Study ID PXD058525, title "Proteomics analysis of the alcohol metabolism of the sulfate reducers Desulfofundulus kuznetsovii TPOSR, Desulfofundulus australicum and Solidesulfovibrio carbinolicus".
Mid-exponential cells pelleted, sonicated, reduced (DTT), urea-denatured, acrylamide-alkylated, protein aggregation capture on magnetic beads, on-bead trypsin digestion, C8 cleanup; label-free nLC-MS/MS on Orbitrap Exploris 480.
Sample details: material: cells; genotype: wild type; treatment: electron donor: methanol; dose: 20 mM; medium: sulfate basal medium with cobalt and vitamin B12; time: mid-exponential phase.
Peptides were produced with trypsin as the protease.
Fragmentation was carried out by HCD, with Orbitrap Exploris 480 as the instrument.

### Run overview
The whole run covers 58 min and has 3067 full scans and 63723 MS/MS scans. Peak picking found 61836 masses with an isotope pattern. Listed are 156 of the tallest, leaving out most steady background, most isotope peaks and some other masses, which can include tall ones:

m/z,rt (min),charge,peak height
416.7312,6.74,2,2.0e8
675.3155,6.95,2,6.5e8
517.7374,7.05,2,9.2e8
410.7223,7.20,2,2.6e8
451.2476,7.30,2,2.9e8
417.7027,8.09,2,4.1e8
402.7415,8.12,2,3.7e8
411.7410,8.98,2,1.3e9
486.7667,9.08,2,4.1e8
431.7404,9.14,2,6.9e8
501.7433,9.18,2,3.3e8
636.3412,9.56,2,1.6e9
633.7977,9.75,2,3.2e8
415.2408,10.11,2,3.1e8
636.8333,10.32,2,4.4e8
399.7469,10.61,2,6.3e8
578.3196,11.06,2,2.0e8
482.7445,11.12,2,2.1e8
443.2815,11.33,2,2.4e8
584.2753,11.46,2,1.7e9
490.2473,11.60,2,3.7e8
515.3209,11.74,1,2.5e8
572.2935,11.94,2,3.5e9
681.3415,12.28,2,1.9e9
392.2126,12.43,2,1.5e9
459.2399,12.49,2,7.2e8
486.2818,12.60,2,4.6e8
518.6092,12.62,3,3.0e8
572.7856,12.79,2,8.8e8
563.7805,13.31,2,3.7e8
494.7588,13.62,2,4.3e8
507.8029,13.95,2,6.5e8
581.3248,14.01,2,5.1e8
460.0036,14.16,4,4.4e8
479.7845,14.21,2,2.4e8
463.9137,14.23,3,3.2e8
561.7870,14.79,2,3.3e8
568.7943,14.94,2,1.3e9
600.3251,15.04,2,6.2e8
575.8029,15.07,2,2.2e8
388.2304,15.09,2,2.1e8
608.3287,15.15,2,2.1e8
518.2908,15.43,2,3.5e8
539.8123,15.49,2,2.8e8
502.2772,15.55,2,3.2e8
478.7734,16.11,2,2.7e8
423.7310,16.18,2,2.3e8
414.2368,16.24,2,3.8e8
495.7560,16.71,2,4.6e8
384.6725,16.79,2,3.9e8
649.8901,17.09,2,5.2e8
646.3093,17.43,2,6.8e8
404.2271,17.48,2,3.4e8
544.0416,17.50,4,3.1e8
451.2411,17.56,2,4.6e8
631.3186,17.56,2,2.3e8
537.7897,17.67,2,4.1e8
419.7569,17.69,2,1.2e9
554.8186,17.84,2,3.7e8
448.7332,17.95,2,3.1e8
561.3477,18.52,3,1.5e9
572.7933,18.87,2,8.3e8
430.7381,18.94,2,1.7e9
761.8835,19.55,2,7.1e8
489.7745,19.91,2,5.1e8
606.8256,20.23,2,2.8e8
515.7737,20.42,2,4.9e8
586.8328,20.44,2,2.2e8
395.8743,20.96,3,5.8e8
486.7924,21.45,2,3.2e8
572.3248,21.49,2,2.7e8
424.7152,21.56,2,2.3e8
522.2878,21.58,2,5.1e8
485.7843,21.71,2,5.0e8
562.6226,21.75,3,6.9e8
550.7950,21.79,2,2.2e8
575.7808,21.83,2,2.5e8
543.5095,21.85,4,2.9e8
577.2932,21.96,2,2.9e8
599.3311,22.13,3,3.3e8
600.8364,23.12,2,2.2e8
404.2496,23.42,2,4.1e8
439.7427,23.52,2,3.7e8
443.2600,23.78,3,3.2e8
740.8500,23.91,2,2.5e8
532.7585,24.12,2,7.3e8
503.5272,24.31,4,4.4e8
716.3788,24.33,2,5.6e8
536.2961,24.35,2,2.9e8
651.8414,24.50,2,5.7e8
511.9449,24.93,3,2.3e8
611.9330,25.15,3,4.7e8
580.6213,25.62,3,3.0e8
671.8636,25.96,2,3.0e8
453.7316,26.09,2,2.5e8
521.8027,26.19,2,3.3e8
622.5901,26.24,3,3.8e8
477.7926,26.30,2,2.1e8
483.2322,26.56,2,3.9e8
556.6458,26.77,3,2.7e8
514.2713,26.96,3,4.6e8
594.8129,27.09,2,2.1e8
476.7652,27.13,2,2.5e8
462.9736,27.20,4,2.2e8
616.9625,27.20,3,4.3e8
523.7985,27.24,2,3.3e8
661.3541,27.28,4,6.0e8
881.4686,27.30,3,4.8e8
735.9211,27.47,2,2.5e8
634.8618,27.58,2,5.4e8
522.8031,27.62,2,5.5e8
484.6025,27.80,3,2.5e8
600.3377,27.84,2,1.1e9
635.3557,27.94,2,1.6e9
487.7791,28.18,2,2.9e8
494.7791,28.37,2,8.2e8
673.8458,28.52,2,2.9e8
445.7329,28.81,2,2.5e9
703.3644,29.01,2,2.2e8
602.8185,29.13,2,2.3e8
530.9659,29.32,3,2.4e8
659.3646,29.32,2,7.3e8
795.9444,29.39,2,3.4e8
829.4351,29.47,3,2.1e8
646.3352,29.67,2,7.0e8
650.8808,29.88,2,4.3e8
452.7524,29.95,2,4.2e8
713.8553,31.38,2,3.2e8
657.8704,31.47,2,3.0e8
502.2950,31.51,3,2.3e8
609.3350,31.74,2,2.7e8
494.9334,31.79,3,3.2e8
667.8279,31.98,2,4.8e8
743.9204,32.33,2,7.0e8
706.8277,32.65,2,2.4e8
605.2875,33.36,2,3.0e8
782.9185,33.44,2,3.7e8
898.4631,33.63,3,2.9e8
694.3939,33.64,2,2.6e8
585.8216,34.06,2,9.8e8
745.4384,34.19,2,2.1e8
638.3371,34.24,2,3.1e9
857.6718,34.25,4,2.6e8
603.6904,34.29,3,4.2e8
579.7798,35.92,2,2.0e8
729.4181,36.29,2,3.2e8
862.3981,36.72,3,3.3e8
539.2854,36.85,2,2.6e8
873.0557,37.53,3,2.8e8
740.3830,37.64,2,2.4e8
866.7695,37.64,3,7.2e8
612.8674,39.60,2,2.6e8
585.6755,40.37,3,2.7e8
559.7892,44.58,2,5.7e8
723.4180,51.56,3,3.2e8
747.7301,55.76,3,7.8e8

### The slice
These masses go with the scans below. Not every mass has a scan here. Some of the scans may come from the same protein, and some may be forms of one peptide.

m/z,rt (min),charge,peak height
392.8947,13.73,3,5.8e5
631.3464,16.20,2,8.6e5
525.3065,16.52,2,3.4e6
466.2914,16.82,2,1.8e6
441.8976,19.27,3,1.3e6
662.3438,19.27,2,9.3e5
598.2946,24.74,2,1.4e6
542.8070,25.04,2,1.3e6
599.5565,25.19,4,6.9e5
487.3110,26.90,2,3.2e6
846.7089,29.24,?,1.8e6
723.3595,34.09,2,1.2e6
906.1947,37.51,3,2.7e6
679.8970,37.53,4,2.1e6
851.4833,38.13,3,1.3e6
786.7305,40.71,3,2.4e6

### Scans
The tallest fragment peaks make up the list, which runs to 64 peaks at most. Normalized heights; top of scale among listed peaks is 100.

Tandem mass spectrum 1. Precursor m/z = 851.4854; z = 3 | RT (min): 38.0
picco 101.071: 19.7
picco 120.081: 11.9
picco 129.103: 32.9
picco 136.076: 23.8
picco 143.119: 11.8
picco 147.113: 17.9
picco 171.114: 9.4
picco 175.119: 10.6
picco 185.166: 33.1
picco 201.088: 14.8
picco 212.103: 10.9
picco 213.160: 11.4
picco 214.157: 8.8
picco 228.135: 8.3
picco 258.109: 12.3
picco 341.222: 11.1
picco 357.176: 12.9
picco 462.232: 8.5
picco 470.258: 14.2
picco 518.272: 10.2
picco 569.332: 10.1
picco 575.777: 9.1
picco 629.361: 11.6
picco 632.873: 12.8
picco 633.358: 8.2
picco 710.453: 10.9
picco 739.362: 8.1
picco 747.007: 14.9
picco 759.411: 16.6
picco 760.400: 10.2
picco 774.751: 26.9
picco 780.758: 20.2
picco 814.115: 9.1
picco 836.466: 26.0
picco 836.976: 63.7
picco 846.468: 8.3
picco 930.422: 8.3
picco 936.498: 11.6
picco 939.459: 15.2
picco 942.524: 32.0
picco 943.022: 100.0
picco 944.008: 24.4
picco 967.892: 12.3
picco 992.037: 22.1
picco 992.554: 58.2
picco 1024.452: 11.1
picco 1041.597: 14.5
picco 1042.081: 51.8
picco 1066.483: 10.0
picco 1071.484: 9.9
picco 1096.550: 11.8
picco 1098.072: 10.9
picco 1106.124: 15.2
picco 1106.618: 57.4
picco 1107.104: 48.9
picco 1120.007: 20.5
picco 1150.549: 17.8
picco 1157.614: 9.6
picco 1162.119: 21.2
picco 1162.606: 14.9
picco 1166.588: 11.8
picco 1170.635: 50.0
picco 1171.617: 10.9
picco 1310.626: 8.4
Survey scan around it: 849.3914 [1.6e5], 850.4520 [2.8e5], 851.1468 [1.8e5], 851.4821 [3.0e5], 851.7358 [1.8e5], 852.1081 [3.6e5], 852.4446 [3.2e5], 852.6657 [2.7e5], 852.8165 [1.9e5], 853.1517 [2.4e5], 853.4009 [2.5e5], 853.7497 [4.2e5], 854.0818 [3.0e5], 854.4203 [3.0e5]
Peak assignments: y22^2 = 1106.618 | y21^2 = 1042.081 | y1-H2O = 129.103 | y19^2 = 942.524 | b8-H2O = 836.466 | a1 = 101.071 | y1 = 147.113 | b4 = 470.258 | int GDAL = 357.176 | y12^2 = 629.361 | b3 = 341.222 | b17-H2O^2 = 846.468 | b2 = 228.135
Best candidate: QVLEAKANSPSGLLLMGDALRALGK - 50%
Protein: Response regulatory domain-containing protein (C3Y92_11770, A0A4P6HL47, Solidesulfovibrio carbinolicus), if the peptide is right

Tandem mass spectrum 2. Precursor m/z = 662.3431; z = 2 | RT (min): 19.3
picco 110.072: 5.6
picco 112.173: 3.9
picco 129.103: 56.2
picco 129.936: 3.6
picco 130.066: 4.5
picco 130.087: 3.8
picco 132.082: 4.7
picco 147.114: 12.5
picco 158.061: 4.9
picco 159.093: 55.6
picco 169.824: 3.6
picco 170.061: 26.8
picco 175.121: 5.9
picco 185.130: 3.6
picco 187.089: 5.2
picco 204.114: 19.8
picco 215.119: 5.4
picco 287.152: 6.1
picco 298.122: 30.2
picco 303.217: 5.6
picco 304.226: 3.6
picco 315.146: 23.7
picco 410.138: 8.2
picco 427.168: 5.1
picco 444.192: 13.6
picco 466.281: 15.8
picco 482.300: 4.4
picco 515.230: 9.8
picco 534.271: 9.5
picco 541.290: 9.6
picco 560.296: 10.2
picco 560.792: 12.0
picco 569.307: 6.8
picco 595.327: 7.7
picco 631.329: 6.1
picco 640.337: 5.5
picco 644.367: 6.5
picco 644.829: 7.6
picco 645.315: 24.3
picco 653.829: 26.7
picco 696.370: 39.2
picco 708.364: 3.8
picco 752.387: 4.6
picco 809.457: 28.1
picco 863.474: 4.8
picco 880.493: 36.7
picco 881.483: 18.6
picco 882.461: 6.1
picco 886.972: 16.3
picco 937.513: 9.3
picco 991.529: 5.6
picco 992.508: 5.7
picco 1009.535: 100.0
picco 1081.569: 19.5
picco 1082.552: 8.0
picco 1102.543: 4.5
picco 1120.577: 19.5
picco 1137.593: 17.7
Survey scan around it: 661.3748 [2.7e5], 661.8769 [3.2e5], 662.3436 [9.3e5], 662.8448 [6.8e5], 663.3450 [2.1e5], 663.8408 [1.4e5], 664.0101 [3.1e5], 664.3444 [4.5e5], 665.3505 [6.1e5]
Peak assignments: y8 = 1009.535 | y1-H2O = 129.103 | imm(W) = 159.093 | y5 = 696.370 | y7 = 880.493 | b2-NH3 = 298.122 | y6 = 809.457 | precursor-NH3^2 = 653.829 | b2 = 315.146 | y9-NH3 = 1120.577 | y9 = 1137.593 | y3 = 466.281 | b3 = 444.192 | y1 = 147.114 | y9-NH3^2 = 560.792 | y9-H2O^2 = 560.296 | b4 = 515.230 | y4 = 595.327 | y9^2 = 569.307 | a2 = 287.152 | y8-NH3 = 992.508 | y8-H2O = 991.529 | y2 = 303.217 | b3-NH3 = 427.168 | y7-NH3 = 863.474 | y1-NH3 = 130.087 | int AI = 185.130
Best candidate: WQEAITEYRK - 99%
Protein: Response regulatory domain-containing protein (C3Y92_11770, A0A4P6HL47, Solidesulfovibrio carbinolicus)

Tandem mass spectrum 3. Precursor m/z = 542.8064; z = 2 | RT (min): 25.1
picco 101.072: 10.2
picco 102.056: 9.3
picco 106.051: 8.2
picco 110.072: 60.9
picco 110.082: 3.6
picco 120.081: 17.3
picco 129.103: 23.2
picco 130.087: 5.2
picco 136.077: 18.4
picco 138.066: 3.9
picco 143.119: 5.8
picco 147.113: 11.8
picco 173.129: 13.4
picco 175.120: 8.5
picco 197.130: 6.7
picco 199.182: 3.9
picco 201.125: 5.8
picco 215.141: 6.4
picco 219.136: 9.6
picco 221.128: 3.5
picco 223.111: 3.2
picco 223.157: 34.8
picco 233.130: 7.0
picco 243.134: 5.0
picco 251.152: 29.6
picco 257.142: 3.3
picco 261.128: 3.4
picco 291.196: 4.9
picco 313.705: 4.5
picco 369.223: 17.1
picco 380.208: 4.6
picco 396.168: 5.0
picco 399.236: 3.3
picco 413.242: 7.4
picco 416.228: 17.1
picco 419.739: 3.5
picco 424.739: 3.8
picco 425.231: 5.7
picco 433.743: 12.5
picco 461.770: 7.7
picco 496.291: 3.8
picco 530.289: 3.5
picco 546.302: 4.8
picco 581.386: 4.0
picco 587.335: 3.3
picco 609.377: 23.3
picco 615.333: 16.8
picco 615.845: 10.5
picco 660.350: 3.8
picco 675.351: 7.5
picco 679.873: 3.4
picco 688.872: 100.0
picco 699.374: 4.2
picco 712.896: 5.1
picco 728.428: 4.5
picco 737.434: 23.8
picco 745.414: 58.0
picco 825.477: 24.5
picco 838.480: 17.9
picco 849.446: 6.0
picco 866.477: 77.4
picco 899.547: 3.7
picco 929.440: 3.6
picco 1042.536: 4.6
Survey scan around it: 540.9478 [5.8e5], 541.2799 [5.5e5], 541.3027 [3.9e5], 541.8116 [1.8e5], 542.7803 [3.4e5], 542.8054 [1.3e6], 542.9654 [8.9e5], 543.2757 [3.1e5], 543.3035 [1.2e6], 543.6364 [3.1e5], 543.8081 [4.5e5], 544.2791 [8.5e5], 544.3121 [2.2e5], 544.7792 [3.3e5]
Peak assignments: b7 = 866.477 | b6 = 737.434 | b5 = 609.377 | a7 = 838.480 | b6^2 = 369.223 | b7^2 = 433.743 | imm(Q) = 101.072 | y2 = 219.136 | imm(E) = 102.056 | y1 = 106.051 | b7-NH3 = 849.446 | y2-H2O = 201.125 | b7-NH3^2 = 425.231 | b4 = 496.291 | b7-H2O^2 = 424.739 | b3 = 399.236
Best candidate: LREPLQELS - 99%
Protein: CDP-diacylglycerol--serine O-phosphatidyltransferase (pssA, A0A4V0YR13, Solidesulfovibrio carbinolicus)

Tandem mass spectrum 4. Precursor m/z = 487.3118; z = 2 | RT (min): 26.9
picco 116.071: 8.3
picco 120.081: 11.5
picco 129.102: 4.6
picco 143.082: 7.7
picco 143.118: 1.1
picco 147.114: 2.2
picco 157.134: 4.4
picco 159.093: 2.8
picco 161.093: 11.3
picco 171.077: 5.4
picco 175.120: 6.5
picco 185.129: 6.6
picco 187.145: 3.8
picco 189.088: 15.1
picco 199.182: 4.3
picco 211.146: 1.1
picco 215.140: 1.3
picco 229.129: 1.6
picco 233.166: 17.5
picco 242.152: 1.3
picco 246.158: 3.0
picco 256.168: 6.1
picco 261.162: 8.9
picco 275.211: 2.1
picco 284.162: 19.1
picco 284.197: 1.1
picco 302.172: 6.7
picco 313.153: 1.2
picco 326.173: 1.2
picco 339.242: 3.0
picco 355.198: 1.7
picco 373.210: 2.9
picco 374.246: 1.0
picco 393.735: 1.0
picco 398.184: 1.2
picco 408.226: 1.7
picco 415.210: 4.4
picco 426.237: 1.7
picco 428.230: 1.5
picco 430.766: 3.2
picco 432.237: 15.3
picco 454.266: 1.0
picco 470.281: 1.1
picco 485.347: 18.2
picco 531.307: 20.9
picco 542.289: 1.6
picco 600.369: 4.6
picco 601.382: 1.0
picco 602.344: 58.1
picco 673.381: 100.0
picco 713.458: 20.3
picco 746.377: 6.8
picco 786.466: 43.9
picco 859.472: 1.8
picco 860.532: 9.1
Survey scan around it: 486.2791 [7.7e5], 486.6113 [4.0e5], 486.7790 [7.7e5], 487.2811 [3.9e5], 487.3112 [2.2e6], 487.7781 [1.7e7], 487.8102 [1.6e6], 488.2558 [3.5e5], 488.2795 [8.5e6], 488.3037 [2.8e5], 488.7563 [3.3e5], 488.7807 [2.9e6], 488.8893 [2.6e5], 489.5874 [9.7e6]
Peak assignments: y6 = 713.458 | y4 = 485.347 | a2 = 233.166 | imm(F) = 120.081 | y7 = 860.532 | b2 = 261.162 | y1-H2O = 129.102 | y5 = 600.369 | y7^2 = 430.766 | y1 = 147.114 | y2 = 275.211 | b3 = 374.246
Best candidate: LFLDPLKK - 99%
Protein: Response regulatory domain-containing protein (C3Y92_11770, A0A4P6HL47, Solidesulfovibrio carbinolicus)
Likely also present: STIAAVWAR (2+, m/z 487.78): y1 = 175.120 | b2 = 189.088 | y2 = 246.158 | b3 = 302.172 | b4 = 373.210 | y3 = 432.237 | y4 = 531.307 | y5 = 602.344 | y6 = 673.381 | y7 = 786.466

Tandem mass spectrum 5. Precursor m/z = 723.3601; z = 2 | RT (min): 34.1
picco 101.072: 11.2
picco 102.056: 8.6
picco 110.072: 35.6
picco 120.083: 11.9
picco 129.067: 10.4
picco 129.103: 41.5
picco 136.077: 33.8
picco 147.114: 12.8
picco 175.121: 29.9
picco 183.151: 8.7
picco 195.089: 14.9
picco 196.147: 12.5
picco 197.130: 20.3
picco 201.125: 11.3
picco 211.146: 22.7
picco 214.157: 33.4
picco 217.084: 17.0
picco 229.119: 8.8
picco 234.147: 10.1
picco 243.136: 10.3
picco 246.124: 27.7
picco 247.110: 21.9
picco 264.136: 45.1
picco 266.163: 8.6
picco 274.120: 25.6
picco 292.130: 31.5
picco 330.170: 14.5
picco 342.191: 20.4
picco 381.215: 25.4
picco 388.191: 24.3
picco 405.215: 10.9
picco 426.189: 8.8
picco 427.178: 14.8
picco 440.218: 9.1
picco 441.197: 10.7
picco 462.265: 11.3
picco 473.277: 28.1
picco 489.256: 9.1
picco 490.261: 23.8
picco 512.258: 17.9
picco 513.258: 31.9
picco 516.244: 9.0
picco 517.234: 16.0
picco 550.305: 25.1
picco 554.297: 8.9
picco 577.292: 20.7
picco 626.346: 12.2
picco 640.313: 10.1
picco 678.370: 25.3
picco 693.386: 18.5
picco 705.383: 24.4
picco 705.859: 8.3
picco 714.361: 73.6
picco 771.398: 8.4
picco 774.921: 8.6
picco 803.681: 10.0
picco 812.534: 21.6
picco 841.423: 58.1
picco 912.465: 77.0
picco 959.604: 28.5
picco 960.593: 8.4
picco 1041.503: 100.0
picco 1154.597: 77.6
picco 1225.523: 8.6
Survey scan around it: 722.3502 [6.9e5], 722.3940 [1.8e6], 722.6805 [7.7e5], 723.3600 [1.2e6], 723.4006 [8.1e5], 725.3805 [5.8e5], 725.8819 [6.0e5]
Peak assignments: y8 = 1041.503 | y9 = 1154.597 | y7 = 912.465 | precursor-H2O^2 = 714.361 | y6 = 841.423 | a2 = 264.136 | imm(Y) = 136.077 | b2 = 292.130 | y1 = 175.121 | b2-H2O = 274.120 | y5 = 678.370 | y4 = 550.305 | b3-NH3 = 388.191 | y8-H2O^2 = 512.258 | b4-NH3 = 517.234 | imm(F) = 120.083 | int LD-CO = 201.125 | a1 = 101.072 | b3 = 405.215 | int IE = 243.136 | b4-H2O = 516.244 | int LD = 229.119 | imm(E) = 102.056
Best candidate: QYIEAYQFLDR - 99%
Protein: Response regulatory domain-containing protein (C3Y92_11770, A0A4P6HL47, Solidesulfovibrio carbinolicus)

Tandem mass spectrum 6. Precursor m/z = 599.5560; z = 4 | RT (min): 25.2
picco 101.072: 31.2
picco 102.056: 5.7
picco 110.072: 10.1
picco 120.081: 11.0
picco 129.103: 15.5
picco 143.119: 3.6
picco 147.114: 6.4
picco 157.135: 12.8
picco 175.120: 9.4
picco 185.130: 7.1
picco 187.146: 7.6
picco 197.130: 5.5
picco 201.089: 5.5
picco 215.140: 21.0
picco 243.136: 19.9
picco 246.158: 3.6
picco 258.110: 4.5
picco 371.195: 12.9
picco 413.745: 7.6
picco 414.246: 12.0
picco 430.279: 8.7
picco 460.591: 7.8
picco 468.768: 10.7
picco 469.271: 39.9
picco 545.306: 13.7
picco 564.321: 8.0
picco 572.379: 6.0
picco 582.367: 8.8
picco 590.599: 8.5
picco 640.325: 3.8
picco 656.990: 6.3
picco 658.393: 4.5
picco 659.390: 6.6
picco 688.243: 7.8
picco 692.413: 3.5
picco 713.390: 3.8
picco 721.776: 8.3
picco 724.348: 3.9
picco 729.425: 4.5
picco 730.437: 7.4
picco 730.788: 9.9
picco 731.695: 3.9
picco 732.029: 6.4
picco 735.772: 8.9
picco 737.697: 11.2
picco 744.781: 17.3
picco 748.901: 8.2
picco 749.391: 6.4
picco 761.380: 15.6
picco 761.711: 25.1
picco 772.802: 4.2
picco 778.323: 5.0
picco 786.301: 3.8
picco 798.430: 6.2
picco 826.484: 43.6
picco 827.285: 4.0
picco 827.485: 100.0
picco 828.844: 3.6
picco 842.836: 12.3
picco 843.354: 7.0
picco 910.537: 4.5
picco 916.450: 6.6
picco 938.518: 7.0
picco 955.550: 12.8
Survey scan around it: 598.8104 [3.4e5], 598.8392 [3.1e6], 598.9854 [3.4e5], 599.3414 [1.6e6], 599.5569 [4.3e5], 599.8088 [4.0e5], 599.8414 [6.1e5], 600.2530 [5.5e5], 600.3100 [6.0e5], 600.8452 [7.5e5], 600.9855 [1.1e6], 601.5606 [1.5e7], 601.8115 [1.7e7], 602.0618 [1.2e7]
Peak assignments: y19^3 13C = 761.711 | y19^3 = 761.380 | a2 = 157.135 | y18^3 = 737.697 | imm(F) = 120.081 | imm(H) = 110.072 | y1 = 175.120 | b5 = 564.321 | b2 = 185.130 | b16^2 = 916.450 | y16^3 = 656.990 | imm(E) = 102.056 | y5 = 692.413
Best candidate: IAELHHEEGNTTEELKFLER - 90%
Protein: Response regulatory domain-containing protein (C3Y92_11770, A0A4P6HL47, Solidesulfovibrio carbinolicus)
Likely also present: LEQPAIDAIAR (2+, m/z 598.84): b2 = 243.136 | y2 = 246.158 | b3 = 371.195 | y4 = 430.279 | y5 = 545.306 | y6 = 658.393 | y8 = 826.484

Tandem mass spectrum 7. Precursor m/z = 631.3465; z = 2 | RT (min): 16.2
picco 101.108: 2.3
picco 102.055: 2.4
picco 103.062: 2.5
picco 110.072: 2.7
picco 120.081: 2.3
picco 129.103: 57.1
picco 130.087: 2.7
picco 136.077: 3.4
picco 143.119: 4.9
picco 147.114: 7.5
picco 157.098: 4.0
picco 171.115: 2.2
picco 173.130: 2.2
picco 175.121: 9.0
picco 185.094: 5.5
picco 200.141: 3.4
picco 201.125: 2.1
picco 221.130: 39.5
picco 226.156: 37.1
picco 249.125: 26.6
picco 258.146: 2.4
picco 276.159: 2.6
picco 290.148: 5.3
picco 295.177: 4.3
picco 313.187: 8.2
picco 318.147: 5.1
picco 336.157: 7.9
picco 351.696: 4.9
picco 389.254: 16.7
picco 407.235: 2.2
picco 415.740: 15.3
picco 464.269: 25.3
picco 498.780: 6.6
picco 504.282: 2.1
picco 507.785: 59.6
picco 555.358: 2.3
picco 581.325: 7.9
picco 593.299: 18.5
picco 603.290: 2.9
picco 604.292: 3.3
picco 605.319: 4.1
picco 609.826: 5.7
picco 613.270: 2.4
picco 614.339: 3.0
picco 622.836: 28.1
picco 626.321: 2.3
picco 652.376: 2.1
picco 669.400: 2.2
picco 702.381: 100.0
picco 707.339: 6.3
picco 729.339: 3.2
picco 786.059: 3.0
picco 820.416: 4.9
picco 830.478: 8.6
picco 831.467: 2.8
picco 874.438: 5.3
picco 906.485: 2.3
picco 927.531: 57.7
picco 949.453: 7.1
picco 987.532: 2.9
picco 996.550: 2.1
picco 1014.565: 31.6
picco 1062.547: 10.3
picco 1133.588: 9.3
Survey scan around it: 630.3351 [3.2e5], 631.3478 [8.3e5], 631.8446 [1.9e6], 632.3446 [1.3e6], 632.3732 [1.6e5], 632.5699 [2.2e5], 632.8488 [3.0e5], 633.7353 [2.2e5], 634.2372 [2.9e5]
Peak assignments: y1-H2O = 129.103 | precursor-NH3^2 = 622.836 | y5 = 593.299 | y9 = 1062.547 | y10 = 1133.588 | y1 = 147.114 | y8 = 949.453 | y6 = 707.339 | y7 = 820.416 | b2 = 200.141 | imm(Y) = 136.077 | y1-NH3 = 130.087 | y2 = 276.159 | imm(E) = 102.055 | y2-H2O = 258.146 | b5 = 555.358 | a1 = 101.108 | b6 = 669.400 | b6-NH3 = 652.376
Best candidate: KALEINPGYEK - 99%
Protein: Response regulatory domain-containing protein (C3Y92_11770, A0A4P6HL47, Solidesulfovibrio carbinolicus)
Likely also present: TFSPKPTDITR (2+, m/z 631.84): y1 = 175.121 | b2 = 249.125 | b3 = 336.157 | y3 = 389.254 | y4 = 504.282 | y6 = 702.381 | y7 = 830.478 | b8 = 874.438 | y8 = 927.531 | y9 = 1014.565

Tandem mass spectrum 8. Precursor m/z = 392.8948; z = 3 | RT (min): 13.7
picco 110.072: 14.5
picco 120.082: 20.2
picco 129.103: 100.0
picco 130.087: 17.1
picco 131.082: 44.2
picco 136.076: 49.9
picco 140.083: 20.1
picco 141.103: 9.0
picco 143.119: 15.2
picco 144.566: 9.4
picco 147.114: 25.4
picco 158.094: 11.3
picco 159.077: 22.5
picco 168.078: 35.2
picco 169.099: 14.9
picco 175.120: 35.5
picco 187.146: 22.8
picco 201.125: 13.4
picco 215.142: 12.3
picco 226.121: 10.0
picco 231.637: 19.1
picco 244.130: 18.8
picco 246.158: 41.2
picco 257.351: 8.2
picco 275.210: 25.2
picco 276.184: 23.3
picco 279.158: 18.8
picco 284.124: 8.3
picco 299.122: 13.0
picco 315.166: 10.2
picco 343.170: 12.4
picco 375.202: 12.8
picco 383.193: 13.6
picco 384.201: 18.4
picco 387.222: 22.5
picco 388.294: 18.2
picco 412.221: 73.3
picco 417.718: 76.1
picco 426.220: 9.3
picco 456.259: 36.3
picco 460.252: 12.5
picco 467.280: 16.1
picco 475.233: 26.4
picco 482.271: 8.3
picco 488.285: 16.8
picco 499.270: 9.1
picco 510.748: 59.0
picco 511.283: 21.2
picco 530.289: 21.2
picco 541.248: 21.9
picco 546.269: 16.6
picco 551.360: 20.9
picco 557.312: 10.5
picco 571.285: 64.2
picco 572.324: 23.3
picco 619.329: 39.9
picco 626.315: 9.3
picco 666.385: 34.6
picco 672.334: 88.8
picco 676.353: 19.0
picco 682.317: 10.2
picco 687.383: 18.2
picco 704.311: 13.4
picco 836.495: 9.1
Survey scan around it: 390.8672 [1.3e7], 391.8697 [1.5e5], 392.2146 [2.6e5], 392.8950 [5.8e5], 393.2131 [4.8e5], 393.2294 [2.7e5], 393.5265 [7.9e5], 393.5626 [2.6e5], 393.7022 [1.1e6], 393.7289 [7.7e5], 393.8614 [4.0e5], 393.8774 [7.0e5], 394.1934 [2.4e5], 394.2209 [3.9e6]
Peak assignments: y1-H2O = 129.103 | b4 = 412.221 | imm(Y) = 136.076 | y5 = 666.385 | y1 = 147.114 | y2 = 275.210 | y4^2 = 276.184 | precursor-NH3^3 = 387.222 | b5 = 511.283 | y4 = 551.360 | b2 = 244.130 | y3 = 388.294 | y1-NH3 = 130.087 | y8^2 = 467.280 | int DPAV = 383.193 | b2-H2O = 226.121 | b6 = 626.315 | y7 = 836.495 | int DPA = 284.124
Best candidate: KDPAVDYLKK - 99%
Protein: Response regulatory domain-containing protein (C3Y92_11770, A0A4P6HL47, Solidesulfovibrio carbinolicus)

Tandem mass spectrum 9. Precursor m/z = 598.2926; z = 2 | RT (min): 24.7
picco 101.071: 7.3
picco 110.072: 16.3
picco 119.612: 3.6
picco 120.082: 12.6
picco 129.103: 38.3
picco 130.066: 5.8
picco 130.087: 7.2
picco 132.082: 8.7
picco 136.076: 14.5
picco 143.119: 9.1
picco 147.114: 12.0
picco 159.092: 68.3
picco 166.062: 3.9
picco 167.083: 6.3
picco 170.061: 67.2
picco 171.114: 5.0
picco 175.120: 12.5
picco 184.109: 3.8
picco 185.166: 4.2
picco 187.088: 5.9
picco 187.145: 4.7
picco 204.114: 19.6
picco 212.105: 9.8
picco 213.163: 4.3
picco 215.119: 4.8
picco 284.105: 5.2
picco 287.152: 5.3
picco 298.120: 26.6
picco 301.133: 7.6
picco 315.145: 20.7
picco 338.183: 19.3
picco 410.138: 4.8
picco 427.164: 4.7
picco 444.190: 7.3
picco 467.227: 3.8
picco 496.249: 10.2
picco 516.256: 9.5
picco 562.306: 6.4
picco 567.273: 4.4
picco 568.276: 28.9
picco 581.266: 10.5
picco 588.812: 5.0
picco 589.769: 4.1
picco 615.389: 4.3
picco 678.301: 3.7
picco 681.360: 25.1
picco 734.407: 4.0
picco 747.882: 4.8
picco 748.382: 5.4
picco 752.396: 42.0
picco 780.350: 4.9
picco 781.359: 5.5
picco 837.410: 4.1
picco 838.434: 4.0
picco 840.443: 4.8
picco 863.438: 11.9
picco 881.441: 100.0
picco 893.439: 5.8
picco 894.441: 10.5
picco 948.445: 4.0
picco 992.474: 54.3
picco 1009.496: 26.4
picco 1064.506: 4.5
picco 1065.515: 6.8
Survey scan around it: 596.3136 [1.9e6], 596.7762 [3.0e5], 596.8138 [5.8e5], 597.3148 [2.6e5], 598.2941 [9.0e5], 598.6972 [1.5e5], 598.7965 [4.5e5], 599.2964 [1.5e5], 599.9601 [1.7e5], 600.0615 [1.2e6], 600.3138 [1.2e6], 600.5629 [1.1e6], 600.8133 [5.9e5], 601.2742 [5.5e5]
Compared with scan 2, the neutral mass is about 128.10 Da lighter. Recurring here: scan 2's b2 and b3. Moved by the same mass: scan 2's y2 to 175.120 (y1 here), y3 to 338.183 (y2 here), y4 to 467.227 (y3 here), y5 to 568.276 (y4 here), y6 to 681.360 (y5 here).
Peak assignments: y7 = 881.441 | imm(W) = 159.092 | y8-NH3 = 992.474 | y6 = 752.396 | y4 = 568.276 | b2-NH3 = 298.120 | y8 = 1009.496 | y5 = 681.360 | b2 = 315.145 | y2 = 338.183 | imm(Y) = 136.076 | y1 = 175.120 | y8-H2O^2 = 496.249 | imm(Q) = 101.071 | b3 = 444.190 | a2 = 287.152 | b3-NH3 = 427.164 | y3 = 467.227
Best candidate: WQEAITEYR - 99%
Protein: Response regulatory domain-containing protein (C3Y92_11770, A0A4P6HL47, Solidesulfovibrio carbinolicus)

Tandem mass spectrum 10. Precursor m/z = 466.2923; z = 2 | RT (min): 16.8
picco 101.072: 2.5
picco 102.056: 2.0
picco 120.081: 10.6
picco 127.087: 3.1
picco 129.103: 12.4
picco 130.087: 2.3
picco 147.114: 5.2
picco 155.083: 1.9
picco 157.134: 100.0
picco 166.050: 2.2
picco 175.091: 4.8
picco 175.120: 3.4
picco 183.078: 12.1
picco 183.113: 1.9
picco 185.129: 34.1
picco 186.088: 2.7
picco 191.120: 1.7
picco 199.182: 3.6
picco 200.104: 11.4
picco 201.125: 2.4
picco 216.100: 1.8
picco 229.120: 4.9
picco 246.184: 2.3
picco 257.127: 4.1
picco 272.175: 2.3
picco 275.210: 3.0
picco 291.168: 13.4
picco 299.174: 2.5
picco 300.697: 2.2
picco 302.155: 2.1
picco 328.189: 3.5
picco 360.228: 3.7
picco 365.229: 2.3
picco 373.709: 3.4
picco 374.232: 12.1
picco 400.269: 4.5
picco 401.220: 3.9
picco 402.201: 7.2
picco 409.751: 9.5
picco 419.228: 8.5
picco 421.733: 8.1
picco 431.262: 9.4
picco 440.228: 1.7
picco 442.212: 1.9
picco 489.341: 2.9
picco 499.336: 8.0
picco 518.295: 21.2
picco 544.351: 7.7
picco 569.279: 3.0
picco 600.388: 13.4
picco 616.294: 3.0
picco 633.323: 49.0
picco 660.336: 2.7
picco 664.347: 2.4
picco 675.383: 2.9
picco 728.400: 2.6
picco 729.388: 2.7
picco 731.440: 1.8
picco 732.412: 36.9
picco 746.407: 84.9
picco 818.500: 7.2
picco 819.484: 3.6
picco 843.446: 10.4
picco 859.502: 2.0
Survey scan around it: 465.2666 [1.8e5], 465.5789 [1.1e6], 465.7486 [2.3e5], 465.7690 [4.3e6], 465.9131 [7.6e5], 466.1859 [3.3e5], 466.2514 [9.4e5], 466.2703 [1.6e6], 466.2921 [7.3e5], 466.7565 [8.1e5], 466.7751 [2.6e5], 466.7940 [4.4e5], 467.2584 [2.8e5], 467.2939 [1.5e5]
Peak assignments: a2 = 157.134 | b2 = 185.129 | y5 = 600.388 | y6^2 = 374.232 | imm(F) = 120.081 | y7^2 = 409.751 | y4 = 499.336 | y7 = 818.500 | y3 = 400.269 | y1 = 175.120 | y2 = 272.175 | y6-H2O^2 = 365.229 | y5^2 = 300.697
Best candidate: IAFTVKPR - 99%
Protein: Response regulatory domain-containing protein (C3Y92_11770, A0A4P6HL47, Solidesulfovibrio carbinolicus)
Likely also present: AIIDVQGSK (2+, m/z 465.77): y1 = 147.114 | y3 = 291.168 | y4 = 419.228 | y5 = 518.295 | y6 = 633.323 | y7 = 746.407

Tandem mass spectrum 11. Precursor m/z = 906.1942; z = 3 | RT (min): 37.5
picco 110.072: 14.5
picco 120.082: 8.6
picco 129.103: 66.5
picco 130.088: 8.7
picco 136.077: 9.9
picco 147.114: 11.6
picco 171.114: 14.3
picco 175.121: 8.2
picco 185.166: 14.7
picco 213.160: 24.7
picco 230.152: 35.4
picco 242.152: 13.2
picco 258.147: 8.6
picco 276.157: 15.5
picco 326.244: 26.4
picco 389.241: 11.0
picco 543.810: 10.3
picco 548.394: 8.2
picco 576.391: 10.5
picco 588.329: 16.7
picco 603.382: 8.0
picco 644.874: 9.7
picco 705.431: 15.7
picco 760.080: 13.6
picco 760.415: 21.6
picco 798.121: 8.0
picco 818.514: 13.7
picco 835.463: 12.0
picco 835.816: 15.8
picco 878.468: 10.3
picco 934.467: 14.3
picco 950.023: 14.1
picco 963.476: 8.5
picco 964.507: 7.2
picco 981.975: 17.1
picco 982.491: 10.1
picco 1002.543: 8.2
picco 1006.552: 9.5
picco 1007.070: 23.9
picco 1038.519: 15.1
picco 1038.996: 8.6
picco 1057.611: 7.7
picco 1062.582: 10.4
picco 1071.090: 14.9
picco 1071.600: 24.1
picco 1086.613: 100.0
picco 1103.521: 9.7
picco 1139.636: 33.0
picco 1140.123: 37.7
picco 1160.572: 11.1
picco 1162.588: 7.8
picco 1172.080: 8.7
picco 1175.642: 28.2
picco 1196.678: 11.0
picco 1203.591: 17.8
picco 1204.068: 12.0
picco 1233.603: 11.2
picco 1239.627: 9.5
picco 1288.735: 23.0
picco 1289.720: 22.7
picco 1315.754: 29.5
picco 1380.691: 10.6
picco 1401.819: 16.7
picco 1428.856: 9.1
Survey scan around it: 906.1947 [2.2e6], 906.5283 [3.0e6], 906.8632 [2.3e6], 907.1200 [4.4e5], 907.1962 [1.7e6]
Peak assignments: y10 = 1086.613 | y1-H2O = 129.103 | int TK = 230.152 | y21^2 = 1139.636 | y12 = 1315.754 | b11 = 1175.642 | b3 = 326.244 | b2 = 213.160 | y20^2 13C = 1071.600 | b12 = 1288.735 | b13 = 1401.819 | b11^2 = 588.329 | b6 = 705.431 | y2 = 276.157 | y20^2 = 1071.090 | a2 = 185.166 | imm(H) = 110.072 | int LG = 171.114 | y18^2 = 950.023 | b7 = 818.514 | int LGA = 242.152 | y1 = 147.114 | y3 = 389.241 | y11-H2O = 1196.678 | b5 = 576.391 | y20-NH3^2 = 1062.582 | y10^2 = 543.810 | b12^2 = 644.874 | y19^2 = 1006.552 | y13 = 1428.856 | y1-NH3 = 130.088 | y2-H2O = 258.147 | a5 = 548.394 | y5 = 603.382 | b20^2 = 1057.611
Best candidate: LVLLHELGADNIITKPISADTLIEK - 99%
Protein: Response regulatory domain-containing protein (C3Y92_11770, A0A4P6HL47, Solidesulfovibrio carbinolicus)

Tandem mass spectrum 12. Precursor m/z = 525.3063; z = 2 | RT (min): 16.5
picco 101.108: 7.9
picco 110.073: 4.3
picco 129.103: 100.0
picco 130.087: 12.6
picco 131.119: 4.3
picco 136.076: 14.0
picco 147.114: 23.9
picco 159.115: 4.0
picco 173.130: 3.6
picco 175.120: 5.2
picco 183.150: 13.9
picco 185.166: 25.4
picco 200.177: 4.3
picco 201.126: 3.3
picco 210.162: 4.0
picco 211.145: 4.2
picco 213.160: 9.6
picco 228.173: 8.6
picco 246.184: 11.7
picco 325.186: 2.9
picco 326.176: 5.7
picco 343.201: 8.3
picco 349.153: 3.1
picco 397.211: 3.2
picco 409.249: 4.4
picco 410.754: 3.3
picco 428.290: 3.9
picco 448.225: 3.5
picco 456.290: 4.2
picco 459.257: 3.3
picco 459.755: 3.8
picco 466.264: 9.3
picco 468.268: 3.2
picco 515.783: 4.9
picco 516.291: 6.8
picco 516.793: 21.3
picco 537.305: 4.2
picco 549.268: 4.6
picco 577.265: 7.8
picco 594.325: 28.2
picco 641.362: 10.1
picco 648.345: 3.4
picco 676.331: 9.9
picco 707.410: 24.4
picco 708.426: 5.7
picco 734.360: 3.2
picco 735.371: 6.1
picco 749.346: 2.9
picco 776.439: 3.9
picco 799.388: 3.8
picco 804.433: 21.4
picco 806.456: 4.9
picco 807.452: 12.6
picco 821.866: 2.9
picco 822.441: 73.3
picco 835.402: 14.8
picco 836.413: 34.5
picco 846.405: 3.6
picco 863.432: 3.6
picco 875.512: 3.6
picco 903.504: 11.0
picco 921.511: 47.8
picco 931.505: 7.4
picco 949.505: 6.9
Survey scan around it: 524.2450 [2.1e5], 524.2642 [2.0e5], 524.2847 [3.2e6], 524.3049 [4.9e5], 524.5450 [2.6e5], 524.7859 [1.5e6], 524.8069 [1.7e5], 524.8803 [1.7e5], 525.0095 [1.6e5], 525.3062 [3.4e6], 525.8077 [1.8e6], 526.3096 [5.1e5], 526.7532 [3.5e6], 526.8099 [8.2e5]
Peak assignments: y1-H2O = 129.103 | y8 = 822.441 | y9 = 921.511 | y6 = 594.325 | y7 = 707.410 | y1 = 147.114 | b8 = 804.433 | precursor-NH3^2 = 516.793 | imm(Y) = 136.076 | y1-NH3 = 130.087 | y2 = 246.184 | b9 = 903.504 | b7 = 641.362 | y4 = 466.264 | b2 = 228.173 | b3 = 343.201 | a1 = 101.108 | precursor-H2O^2 = 516.291 | b3-NH3 = 326.176 | y3 = 409.249 | a2 = 200.177 | y5 = 537.305 | b2-NH3 = 211.145 | b4 = 456.290 | b2-H2O = 210.162 | a8 = 776.439 | a4 = 428.290 | int GAGY = 349.153 | b3-H2O = 325.186
Best candidate: KVDIGAGYVK - 99%
Protein: Response regulatory domain-containing protein (C3Y92_11770, A0A4P6HL47, Solidesulfovibrio carbinolicus)

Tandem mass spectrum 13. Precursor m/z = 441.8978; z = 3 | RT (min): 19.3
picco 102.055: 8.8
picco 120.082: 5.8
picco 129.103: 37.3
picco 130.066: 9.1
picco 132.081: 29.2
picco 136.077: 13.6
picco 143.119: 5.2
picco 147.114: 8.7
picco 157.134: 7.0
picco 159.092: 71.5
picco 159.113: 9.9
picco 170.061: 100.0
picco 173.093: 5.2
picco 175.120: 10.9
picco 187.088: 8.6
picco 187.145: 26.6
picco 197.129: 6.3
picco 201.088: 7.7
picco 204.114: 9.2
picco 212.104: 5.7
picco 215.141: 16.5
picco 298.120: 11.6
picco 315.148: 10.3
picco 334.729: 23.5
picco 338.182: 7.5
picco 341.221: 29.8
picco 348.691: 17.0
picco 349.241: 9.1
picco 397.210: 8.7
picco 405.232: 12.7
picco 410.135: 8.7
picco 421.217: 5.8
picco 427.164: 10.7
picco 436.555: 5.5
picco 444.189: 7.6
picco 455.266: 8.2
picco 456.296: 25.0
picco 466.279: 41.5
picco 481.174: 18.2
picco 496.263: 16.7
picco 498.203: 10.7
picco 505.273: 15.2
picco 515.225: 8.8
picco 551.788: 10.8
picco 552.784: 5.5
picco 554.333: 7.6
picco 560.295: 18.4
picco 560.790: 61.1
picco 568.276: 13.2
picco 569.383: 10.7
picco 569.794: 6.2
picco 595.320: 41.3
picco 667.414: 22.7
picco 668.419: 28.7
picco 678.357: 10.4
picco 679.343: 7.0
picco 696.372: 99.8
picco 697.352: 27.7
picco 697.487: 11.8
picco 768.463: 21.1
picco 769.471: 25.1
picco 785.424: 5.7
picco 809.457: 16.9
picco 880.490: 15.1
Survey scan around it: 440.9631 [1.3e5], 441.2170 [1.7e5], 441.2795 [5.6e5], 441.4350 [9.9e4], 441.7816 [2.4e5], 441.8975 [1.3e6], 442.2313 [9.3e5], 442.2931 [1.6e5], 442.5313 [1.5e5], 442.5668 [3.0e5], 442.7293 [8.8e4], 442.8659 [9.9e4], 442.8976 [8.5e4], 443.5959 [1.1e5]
The same neutral mass as scan 2, at another charge and at about the same time. Recurring here: scan 2's b3, b4, y1, y3, y4, y5, y6 and y7.
Peak assignments: y5 = 696.372 | imm(W) = 159.092 | y9-NH3^2 = 560.790 | y3 = 466.279 | y4 = 595.320 | y1-H2O = 129.103 | y9-H2O^2 = 560.295 | y5^2 = 348.691 | y6 = 809.457 | y8-H2O^2 = 496.263 | y8^2 = 505.273 | y7 = 880.490 | imm(Y) = 136.077 | y6^2 = 405.232 | b2-NH3 = 298.120 | b3-NH3 = 427.164 | b4-NH3 = 498.203 | y5-H2O = 678.357 | b2 = 315.148 | b4 = 515.225 | imm(E) = 102.055 | y1 = 147.114 | int EA = 201.088 | b3 = 444.189 | y5-NH3 = 679.343 | int EA-CO = 173.093
Best candidate: WQEAITEYRK - 99%
Protein: Response regulatory domain-containing protein (C3Y92_11770, A0A4P6HL47, Solidesulfovibrio carbinolicus)
Likely also present: ITLVNPPK (2+, m/z 441.28): b2 = 215.141 | y3 = 341.221 | y4 = 455.266 | y5 = 554.333 | y6 = 667.414 | y7 = 768.463

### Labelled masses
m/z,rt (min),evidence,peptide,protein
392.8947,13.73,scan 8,KDPAVDYLKK,Response regulatory domain-containing protein (A0A4P6HL47)
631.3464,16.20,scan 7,KALEINPGYEK,Response regulatory domain-containing protein (A0A4P6HL47)
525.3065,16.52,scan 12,KVDIGAGYVK,Response regulatory domain-containing protein (A0A4P6HL47)
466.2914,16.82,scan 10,IAFTVKPR,Response regulatory domain-containing protein (A0A4P6HL47)
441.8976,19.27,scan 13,WQEAITEYRK,Response regulatory domain-containing protein (A0A4P6HL47)
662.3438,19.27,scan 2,WQEAITEYRK,Response regulatory domain-containing protein (A0A4P6HL47)
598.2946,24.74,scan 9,WQEAITEYR,Response regulatory domain-containing protein (A0A4P6HL47)
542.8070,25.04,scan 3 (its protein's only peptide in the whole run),LREPLQELS,pssA (rests on one peptide)
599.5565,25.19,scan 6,IAELHHEEGNTTEELKFLER,Response regulatory domain-containing protein (A0A4P6HL47)
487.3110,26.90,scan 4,LFLDPLKK,Response regulatory domain-containing protein (A0A4P6HL47)
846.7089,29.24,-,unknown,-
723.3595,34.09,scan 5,QYIEAYQFLDR,Response regulatory domain-containing protein (A0A4P6HL47)
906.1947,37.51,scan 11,LVLLHELGADNIITKPISADTLIEK,Response regulatory domain-containing protein (A0A4P6HL47)
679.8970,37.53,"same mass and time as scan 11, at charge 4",LVLLHELGADNIITKPISADTLIEK,Response regulatory domain-containing protein (A0A4P6HL47)
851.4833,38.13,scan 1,QVLEAKANSPSGLLLMGDALRALGK (only a guess),"Response regulatory domain-containing protein (A0A4P6HL47), if the peptide is right"
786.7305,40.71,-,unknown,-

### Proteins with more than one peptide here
- Scans 2, 4, 5, 6, 7, 8, 9, 10, 11, 12 and 13: 10 peptides of Response regulatory domain-containing protein (C3Y92_11770, A0A4P6HL47, Solidesulfovibrio carbinolicus). These scans cover residues 114-146, 215-242, 254-263, 344-353, 377-387 and 416-435 of its 447 residues. Scan 1 may belong here too.